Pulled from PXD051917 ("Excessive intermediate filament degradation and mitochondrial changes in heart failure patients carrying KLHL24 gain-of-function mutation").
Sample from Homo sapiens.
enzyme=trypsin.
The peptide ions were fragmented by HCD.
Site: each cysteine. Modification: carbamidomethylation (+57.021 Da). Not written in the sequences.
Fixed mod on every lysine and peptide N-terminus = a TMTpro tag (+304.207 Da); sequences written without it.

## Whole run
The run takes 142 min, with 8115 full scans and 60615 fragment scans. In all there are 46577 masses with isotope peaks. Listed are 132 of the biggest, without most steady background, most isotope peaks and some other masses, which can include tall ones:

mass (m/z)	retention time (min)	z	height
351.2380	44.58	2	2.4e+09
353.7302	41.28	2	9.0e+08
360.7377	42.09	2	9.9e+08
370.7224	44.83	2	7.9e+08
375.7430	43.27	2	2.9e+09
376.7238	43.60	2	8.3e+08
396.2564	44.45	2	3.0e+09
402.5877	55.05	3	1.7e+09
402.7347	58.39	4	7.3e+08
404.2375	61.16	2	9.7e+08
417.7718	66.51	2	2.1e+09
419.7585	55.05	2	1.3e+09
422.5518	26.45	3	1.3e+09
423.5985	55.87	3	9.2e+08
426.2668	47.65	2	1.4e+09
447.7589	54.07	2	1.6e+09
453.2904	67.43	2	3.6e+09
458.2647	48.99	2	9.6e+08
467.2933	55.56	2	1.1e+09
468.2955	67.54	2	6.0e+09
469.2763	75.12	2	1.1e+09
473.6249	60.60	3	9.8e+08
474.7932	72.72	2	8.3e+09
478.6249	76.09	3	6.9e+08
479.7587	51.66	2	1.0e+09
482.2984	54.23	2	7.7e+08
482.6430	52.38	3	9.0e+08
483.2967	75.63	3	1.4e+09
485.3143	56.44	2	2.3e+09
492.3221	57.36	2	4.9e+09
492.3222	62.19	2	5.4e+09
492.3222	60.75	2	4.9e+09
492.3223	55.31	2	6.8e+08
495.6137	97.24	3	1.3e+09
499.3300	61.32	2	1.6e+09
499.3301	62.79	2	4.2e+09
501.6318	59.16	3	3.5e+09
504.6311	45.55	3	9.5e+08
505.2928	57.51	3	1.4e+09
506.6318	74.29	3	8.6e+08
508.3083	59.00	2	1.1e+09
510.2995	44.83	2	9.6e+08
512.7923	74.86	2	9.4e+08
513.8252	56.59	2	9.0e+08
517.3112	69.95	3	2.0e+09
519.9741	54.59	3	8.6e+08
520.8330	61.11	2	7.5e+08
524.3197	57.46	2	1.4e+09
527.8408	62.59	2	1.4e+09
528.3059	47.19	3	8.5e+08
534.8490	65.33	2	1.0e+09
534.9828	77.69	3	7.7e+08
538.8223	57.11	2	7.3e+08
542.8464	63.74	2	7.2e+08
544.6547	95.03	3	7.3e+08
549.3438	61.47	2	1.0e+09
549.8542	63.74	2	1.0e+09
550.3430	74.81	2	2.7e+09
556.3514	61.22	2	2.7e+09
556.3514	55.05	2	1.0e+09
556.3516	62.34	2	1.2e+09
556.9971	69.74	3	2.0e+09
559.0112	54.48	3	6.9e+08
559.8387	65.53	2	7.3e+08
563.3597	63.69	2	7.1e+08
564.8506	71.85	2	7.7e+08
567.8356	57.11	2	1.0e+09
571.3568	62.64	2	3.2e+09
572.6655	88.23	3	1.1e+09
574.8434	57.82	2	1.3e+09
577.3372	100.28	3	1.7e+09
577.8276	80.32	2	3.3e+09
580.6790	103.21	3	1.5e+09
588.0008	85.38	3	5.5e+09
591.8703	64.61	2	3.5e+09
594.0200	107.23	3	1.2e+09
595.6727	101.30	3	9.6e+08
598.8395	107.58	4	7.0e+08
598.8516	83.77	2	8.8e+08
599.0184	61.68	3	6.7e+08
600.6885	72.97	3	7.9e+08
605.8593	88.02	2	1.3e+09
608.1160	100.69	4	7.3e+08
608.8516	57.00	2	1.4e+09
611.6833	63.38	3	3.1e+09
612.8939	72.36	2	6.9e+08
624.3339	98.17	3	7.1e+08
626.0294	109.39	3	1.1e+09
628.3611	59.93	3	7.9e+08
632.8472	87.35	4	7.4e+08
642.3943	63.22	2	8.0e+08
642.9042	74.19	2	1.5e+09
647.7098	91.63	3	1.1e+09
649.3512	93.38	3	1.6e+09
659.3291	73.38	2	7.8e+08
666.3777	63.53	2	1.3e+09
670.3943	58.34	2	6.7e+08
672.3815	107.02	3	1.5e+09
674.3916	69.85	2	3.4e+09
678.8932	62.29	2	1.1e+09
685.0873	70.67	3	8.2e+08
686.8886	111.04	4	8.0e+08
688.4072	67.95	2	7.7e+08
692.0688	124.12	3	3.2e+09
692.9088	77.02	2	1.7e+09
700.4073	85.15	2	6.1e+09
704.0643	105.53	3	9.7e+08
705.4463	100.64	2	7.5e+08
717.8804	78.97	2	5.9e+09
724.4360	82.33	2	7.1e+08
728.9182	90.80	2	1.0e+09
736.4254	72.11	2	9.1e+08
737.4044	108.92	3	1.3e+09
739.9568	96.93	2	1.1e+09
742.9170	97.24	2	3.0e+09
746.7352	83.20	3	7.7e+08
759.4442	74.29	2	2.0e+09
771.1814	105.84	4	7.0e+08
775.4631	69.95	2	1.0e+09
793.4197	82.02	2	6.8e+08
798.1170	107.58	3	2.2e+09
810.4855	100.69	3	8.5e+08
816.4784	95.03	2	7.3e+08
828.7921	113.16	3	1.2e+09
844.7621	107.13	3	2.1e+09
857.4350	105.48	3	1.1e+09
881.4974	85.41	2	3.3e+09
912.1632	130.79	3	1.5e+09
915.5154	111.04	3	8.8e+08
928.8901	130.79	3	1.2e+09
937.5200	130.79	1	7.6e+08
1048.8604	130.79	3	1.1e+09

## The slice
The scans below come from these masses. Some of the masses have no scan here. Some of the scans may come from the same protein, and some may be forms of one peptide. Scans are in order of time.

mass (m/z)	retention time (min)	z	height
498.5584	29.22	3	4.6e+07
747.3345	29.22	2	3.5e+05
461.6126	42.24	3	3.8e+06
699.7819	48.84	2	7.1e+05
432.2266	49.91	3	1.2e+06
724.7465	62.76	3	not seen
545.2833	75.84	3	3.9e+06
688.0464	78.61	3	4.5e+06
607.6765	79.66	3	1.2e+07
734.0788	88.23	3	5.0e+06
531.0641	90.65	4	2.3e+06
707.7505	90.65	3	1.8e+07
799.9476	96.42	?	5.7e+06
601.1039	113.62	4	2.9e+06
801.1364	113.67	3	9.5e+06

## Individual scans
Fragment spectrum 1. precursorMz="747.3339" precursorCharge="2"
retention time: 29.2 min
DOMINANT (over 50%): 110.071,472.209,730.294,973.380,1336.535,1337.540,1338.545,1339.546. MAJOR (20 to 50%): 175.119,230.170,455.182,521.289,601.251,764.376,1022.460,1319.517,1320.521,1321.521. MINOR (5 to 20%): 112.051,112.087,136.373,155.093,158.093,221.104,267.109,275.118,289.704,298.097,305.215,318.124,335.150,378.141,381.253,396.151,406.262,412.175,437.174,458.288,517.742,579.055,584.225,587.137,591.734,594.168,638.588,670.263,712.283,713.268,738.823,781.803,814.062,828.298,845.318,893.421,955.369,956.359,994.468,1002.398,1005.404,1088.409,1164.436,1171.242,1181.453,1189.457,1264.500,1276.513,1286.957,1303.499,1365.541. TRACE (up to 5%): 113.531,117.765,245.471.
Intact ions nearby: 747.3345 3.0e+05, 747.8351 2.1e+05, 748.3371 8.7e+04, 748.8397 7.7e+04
ID: TDQDEEHCR (prob. 99%)
Source protein: Proteasomal ubiquitin receptor ADRM1 (ADRM1, Q16186)
Fragment matches:
  110.071 imm. H
  112.087 imm. R-NH3
  158.093 y_1-NH3
  175.119 y_1
  267.109 EH internal
  298.097 HC internal
  305.215 intact tag
  318.124 y_2-NH3
  335.150 y_2
  378.141 EEH-H2O internal
  396.151 EEH internal
  406.262 b_1
  455.182 y_3-NH3
  472.209 y_3
  521.289 b_2
  584.225 y_4-NH3
  601.251 y_4
  712.283 y_5-H2O
  713.268 y_5-NH3
  730.294 y_5
  738.823 precursor-NH3²⁺
  764.376 b_4
  828.298 y_6-NH3
  845.318 y_6
  893.421 b_5
  955.369 y_7-H2O
  956.359 y_7-NH3
  973.380 y_7
  994.468 a_6
  1022.460 b_6
  1088.409 y_8

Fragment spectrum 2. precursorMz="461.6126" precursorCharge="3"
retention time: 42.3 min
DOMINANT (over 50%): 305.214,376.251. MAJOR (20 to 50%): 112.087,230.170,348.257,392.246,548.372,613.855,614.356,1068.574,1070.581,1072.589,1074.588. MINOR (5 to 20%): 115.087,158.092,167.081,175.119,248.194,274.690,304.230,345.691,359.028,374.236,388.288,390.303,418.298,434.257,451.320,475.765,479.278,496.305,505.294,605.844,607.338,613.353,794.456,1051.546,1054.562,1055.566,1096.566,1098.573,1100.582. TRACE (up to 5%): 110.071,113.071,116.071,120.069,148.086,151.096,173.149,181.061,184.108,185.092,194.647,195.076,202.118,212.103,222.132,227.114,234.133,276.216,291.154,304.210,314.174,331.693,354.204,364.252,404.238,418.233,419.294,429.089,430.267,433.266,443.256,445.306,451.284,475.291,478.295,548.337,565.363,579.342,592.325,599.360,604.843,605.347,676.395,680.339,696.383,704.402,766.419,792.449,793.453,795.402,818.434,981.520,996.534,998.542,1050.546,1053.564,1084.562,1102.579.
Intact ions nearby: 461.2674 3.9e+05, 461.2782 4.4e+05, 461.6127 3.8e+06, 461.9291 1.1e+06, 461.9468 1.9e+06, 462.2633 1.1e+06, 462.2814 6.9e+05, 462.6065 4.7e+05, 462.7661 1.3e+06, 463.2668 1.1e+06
ID: EASSRPK (prob. 90%)
Source protein: Endophilin-A2 (SH3GL1, Q99961) (or a close relative)
Fragment matches:
  112.087 imm. R-NH3
  274.690 y_2²⁺
  305.214 intact tag
  418.233 b_5²⁺
  434.257 b_1
  451.320 y_1
  475.291 y_6²⁺
  505.294 b_2
  548.372 y_2
  592.325 b_3
  818.434 b_5-NH3

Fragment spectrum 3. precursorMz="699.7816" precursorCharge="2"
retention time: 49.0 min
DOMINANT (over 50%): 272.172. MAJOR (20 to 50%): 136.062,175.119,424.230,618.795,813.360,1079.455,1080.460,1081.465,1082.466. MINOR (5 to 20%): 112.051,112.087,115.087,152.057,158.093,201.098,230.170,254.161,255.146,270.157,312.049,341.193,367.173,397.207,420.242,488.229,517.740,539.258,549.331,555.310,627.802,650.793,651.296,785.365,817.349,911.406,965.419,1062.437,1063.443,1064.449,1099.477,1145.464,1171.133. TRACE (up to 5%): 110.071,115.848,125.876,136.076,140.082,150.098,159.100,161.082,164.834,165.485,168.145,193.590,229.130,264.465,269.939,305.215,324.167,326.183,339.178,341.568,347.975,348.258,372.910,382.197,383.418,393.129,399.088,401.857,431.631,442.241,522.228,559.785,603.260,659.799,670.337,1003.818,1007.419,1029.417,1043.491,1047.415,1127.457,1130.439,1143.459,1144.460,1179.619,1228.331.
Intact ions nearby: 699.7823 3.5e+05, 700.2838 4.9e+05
ID: none found

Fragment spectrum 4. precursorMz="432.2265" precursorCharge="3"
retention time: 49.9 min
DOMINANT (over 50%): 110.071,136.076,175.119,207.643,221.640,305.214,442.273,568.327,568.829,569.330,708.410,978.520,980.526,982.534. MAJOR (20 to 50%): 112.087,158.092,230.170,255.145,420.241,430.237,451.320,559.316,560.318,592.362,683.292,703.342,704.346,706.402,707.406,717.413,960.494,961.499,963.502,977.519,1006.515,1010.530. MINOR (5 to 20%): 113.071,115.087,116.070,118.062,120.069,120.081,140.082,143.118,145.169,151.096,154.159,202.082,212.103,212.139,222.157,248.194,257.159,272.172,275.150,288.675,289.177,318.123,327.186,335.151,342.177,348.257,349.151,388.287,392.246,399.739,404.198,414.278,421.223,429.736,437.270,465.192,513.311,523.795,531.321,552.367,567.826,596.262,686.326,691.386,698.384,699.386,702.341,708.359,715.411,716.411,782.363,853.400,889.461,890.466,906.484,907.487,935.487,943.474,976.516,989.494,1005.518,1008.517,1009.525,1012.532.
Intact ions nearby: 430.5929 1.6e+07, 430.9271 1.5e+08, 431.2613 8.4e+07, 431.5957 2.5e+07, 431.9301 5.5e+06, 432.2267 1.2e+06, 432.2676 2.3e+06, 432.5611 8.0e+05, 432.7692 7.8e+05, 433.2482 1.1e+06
ID: HAVSNFCR (prob. 99%)
Source protein: Kelch-like protein 31 (KLHL31, Q9H511)
Fragment matches:
  110.071 imm. H
  112.087 imm. R-NH3
  120.081 imm. F
  158.092 y_1-NH3
  175.119 y_1
  221.640 b_1²⁺
  257.159 b_2²⁺
  305.214 intact tag
  318.123 y_2-NH3
  335.151 y_2
  414.278 a_1
  442.273 b_1
  465.192 y_3-NH3
  513.311 b_2
  596.262 y_4
  683.292 y_5
  782.363 y_6
  853.400 y_7

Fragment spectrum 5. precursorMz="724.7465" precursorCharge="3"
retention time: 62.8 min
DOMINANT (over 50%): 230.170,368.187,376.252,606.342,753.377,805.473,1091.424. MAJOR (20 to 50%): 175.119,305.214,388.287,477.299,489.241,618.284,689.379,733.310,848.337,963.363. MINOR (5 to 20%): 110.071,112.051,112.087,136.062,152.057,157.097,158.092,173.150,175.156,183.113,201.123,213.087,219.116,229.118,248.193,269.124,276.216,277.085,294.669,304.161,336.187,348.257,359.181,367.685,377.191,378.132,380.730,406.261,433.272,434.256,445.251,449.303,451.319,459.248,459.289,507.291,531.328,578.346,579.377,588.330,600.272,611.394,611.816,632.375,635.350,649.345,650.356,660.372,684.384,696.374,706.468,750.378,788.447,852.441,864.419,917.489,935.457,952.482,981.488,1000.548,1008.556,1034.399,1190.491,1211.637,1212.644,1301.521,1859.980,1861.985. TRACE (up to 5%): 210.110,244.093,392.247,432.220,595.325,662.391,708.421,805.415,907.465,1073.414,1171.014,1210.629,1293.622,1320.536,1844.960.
ID: AMQN[Deamidated]NAKPEQK (prob. 95%)
Source protein: Proteasomal ubiquitin receptor ADRM1 (ADRM1, Q16186)
Fragment matches:
  305.214 intact tag
  348.257 a_1
  376.252 b_1
  451.319 y_1
  507.291 b_2
  579.377 y_2
  635.350 b_3
  684.384 b_7²⁺
  708.421 y_3
  750.378 b_4
  788.447 y_4-NH3
  805.473 y_4
  864.419 b_5
  907.465 a_6
  935.457 b_6

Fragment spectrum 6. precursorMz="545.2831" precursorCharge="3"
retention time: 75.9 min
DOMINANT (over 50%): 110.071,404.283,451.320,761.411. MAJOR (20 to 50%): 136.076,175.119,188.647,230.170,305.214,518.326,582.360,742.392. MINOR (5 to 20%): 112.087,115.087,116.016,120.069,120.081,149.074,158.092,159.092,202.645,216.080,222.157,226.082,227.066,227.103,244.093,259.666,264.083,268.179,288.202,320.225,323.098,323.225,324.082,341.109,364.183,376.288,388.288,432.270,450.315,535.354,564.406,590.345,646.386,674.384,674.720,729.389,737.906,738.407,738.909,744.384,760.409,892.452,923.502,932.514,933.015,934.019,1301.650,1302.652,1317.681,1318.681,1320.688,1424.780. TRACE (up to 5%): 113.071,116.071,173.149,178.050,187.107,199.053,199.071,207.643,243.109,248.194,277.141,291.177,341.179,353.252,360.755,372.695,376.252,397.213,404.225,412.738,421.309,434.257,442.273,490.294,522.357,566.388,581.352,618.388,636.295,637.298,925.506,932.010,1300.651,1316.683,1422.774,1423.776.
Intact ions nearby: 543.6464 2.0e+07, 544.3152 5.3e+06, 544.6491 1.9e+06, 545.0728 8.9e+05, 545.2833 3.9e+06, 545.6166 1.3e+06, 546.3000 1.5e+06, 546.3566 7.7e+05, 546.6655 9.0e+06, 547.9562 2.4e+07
ID: VNQDMCMK (prob. 99%)
Source protein: Lambda-crystallin homolog (CRYL1, Q9Y2S2)
Fragment matches:
  305.214 intact tag
  376.288 a_1
  404.283 b_1
  451.320 y_1
  518.326 b_2
  582.360 y_2
  618.388 a_3
  646.386 b_3
  742.392 y_3
  744.384 b_4-NH3
  761.411 b_4
  892.452 b_5

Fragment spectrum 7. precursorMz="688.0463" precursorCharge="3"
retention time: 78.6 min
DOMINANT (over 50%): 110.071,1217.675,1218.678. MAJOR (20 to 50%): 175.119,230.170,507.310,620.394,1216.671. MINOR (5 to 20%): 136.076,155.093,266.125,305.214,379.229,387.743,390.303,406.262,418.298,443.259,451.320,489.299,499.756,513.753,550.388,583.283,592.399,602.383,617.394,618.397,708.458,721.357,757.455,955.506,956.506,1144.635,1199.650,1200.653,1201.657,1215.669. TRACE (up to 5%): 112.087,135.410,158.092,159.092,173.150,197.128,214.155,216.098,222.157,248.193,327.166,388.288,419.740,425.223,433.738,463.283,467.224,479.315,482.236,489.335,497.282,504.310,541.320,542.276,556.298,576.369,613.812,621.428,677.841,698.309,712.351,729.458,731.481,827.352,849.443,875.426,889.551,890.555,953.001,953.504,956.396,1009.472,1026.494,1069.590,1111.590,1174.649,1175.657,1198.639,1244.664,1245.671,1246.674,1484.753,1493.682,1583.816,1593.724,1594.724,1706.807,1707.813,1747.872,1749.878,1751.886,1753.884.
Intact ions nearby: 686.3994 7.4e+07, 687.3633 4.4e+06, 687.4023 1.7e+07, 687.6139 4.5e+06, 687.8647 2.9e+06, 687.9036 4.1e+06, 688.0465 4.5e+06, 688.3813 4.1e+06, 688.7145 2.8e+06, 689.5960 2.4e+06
ID: RFEECISQSAVK (prob. 90%)
Source protein: Mitofusin-2 (MFN2, O95140)
Fragment matches:
  112.087 imm. R-NH3
  305.214 intact tag
  425.223 b_4-NH3²⁺
  433.738 b_4²⁺
  451.320 y_1
  513.753 b_5²⁺
  550.388 y_2
  613.812 b_7²⁺
  621.428 y_3
  677.841 b_8²⁺
  708.458 y_4
  712.351 b_9-H2O²⁺
  721.357 b_9²⁺
  849.443 b_4-NH3
  1009.472 b_5-NH3
  1026.494 b_5
  1583.816 y_11-H2O
Looks chimeric with: TTIHQLTMQKEEDTSGYR, 4+, precursor 687.36. Ions: y_1 175.119, y_4 482.236, b_2 507.310, y_5 583.283, b_3 620.394, y_6 698.309, b_4 757.455, y_7 827.352, y_8 956.396

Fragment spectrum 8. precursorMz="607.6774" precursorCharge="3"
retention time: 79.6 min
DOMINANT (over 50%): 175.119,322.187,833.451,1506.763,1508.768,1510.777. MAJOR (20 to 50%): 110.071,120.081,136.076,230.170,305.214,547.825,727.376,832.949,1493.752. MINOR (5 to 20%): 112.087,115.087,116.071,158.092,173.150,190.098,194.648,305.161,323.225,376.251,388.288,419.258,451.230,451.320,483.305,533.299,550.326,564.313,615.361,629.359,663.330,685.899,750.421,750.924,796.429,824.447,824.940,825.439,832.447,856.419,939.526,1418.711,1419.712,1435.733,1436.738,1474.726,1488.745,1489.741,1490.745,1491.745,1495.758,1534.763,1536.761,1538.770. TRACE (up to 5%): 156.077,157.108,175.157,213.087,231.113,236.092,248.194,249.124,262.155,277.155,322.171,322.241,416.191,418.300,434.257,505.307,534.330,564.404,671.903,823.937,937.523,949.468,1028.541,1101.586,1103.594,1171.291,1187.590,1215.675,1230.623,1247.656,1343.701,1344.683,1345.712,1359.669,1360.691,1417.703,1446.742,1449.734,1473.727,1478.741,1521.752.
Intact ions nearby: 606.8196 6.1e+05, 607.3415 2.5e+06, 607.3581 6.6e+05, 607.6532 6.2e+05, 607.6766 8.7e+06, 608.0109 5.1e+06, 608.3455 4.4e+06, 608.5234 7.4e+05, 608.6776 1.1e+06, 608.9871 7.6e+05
ID: NNKEYLEFR (prob. 99%)
Source protein: Protein NipSnap homolog 1 (NIPSNAP1, Q9BPW8)
Fragment matches:
  112.087 imm. R-NH3
  120.081 imm. F
  136.076 imm. Y
  157.108 y_1-H2O
  158.092 y_1-NH3
  175.119 y_1
  305.161 y_2-NH3
  305.214 intact tag
  322.187 y_2
  419.258 b_1
  451.230 y_3
  483.305 b_3²⁺
  505.307 a_2
  533.299 b_2
  547.825 b_4²⁺
  564.313 y_4
  629.359 b_5²⁺
  685.899 b_6²⁺
  727.376 y_5
  750.421 b_7²⁺
  750.924 b_7²⁺+i
  856.419 y_6

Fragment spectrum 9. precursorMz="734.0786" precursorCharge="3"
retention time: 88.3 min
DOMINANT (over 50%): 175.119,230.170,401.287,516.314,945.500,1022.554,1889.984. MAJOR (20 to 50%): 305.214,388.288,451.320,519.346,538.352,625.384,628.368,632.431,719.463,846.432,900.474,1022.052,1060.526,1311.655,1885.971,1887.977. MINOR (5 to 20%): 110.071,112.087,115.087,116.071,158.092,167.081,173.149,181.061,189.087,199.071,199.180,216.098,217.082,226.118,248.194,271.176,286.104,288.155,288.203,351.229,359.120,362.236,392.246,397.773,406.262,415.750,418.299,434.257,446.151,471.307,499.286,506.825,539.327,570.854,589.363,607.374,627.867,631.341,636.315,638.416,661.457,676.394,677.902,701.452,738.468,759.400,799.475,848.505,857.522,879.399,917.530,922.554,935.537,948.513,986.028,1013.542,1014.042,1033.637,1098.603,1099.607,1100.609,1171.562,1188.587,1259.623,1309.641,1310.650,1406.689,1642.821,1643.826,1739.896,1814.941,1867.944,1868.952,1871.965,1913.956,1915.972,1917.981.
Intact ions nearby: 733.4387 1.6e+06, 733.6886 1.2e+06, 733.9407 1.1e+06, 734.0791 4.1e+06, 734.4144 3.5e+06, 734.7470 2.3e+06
ID: GKFAQDVSQDDLIR (prob. 99%)
Source protein: Vacuolar-sorting protein SNF8 (SNF8, Q96H20)
Fragment matches:
  112.087 imm. R-NH3
  158.092 y_1-NH3
  175.119 y_1
  271.176 y_2-NH3
  288.203 y_2
  305.214 intact tag
  359.120 QDD internal
  362.236 b_1
  397.773 b_2²⁺
  401.287 y_3
  446.151 SQDD internal
  471.307 b_3²⁺
  499.286 y_4-NH3
  506.825 b_4²⁺
  516.314 y_4
  570.854 b_5²⁺
  628.368 b_6²⁺
  631.341 y_5
  677.902 b_7²⁺
  759.400 y_6
  846.432 y_7
  900.474 b_11²⁺
  945.500 y_8
  1060.526 y_9
  1100.609 precursor²⁺
  1171.562 y_10-NH3
  1188.587 y_10
  1259.623 y_11
  1406.689 y_12

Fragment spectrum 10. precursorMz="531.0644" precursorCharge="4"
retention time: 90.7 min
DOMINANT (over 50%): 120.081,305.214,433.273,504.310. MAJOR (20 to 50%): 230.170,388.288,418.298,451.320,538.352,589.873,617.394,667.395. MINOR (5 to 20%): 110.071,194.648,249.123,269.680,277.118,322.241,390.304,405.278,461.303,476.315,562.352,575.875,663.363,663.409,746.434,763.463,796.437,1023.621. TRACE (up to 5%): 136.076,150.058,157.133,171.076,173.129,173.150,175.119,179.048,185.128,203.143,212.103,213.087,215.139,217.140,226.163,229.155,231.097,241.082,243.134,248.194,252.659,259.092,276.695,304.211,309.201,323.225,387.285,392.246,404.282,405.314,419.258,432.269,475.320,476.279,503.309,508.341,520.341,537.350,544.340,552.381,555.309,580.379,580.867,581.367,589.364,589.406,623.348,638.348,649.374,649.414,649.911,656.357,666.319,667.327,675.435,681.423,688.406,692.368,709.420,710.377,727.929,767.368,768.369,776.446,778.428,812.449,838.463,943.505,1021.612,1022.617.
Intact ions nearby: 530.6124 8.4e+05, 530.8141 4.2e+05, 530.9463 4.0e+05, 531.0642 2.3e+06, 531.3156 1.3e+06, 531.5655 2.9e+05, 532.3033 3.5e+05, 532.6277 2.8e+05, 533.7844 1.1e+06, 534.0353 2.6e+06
ID: QALEKFEESK (prob. 99%)
Source protein: Endophilin-A2 (SH3GL1, Q99961)
Fragment matches:
  120.081 imm. F
  157.133 AL-CO internal
  185.128 AL internal
  215.139 LE-CO internal
  226.163 y_1²⁺
  231.097 EE-CO internal
  241.082 EE-H2O internal
  243.134 LE internal
  249.123 FE-CO internal
  259.092 EE internal
  269.680 y_2²⁺
  277.118 FE internal
  305.214 intact tag
  405.278 a_1
  433.273 b_1
  451.320 y_1
  476.315 a_2
  504.310 b_2
  520.341 y_2-H2O
  538.352 y_2
  544.340 EK-H2O internal
  552.381 KF-CO internal
  562.352 EK internal
  580.379 KF internal
  580.867 b_5-H2O²⁺
  581.367 b_5-H2O²⁺+i
  589.873 b_5²⁺
  617.394 b_3
  663.409 b_6²⁺
  667.395 y_3
  675.435 LEK internal
  688.406 y_6²⁺
  709.420 EKF internal
  727.929 b_7²⁺
  746.434 b_4
  778.428 y_4-H2O
  796.437 y_4
  838.463 EKFE internal
  943.505 y_5

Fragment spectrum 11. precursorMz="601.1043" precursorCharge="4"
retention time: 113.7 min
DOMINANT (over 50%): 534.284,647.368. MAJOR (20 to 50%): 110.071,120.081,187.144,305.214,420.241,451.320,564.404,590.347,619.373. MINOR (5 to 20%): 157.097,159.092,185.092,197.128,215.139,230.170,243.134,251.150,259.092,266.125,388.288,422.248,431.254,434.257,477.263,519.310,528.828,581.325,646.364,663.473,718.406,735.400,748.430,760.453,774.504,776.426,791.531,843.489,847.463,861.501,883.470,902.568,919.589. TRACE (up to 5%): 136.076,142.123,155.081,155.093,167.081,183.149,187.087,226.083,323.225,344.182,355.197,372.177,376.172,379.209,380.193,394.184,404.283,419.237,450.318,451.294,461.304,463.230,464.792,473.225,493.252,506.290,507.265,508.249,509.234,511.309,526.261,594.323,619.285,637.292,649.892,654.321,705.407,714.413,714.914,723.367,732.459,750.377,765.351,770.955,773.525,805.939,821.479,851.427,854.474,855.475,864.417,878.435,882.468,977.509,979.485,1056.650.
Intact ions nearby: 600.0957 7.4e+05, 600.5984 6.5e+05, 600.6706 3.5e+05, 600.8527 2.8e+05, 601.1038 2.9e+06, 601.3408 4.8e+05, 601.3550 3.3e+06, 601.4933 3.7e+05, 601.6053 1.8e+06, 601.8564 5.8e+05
ID: N[Deamidated]GGLITLEELHQQVLK (prob. 99%)
Source protein: Vacuolar-sorting protein SNF8 (SNF8, Q96H20)
Fragment matches:
  110.071 imm. H
  187.144 IT-CO internal
  197.128 IT-H2O internal
  215.139 IT internal
  243.134 LE internal
  251.150 LH internal
  259.092 EE internal
  266.125 HQ internal
  305.214 intact tag
  344.182 TLE internal
  372.177 LEE internal
  379.209 LHQ internal
  380.193 ELH internal
  394.184 HQQ internal
  420.241 b_1
  451.320 y_1
  473.225 TLEE internal
  477.263 b_2
  493.252 HQQV internal
  506.290 a_3
  507.265 LHQQ internal
  508.249 ELHQ internal
  509.234 EELH internal
  528.828 y_6²⁺
  534.284 b_3
  564.404 y_2
  619.373 a_4
  647.368 b_4
  649.892 y_8²⁺
  663.473 y_3
  705.407 y_9-H2O²⁺
  714.413 y_9²⁺
  714.914 y_9²⁺+i
  732.459 a_5
  760.453 b_5
  770.955 y_10²⁺
  773.525 y_4-H2O
  774.504 y_4-NH3
  791.531 y_4
  805.939 b_12²⁺
  821.479 y_11²⁺
  843.489 b_6-H2O
  861.501 b_6
  902.568 y_5-NH3
  919.589 y_5
  1056.650 y_6

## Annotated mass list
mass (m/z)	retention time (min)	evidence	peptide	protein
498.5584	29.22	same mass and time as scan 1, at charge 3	TDQDEEHCR	ADRM1
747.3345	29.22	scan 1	TDQDEEHCR	ADRM1
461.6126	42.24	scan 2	EASSRPK	SH3GL1 (or a close relative)
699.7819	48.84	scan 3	unknown	-
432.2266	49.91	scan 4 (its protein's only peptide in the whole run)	HAVSNFCR	KLHL31 (rests on one peptide)
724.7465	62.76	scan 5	AMQN[Deamidated]NAKPEQK	ADRM1
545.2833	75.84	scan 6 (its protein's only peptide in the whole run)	VNQDMCMK	CRYL1 (rests on one peptide)
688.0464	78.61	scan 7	RFEECISQSAVK	MFN2
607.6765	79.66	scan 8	NNKEYLEFR	NIPSNAP1
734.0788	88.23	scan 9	GKFAQDVSQDDLIR	SNF8
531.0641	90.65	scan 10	QALEKFEESK	SH3GL1
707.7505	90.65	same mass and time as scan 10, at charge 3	QALEKFEESK	SH3GL1
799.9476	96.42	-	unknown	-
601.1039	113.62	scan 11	N[Deamidated]GGLITLEELHQQVLK	SNF8
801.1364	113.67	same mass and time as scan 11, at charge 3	N[Deamidated]GGLITLEELHQQVLK	SNF8

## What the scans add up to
- Scans 1 and 5: 2 peptides of Proteasomal ubiquitin receptor ADRM1 (ADRM1, Q16186). These scans cover residues 114-122 and 380-390 of its 407 residues.
- Scans 2 and 10: 2 peptides of Endophilin-A2 (SH3GL1, Q99961). These scans cover residues 185-194 and 246-252 of its 368 residues. 1 of the peptides could also come from a close relative.
- Scans 9 and 11: 2 peptides of Vacuolar-sorting protein SNF8 (SNF8, Q96H20). These scans cover residues 115-130 and 133-146 of its 258 residues.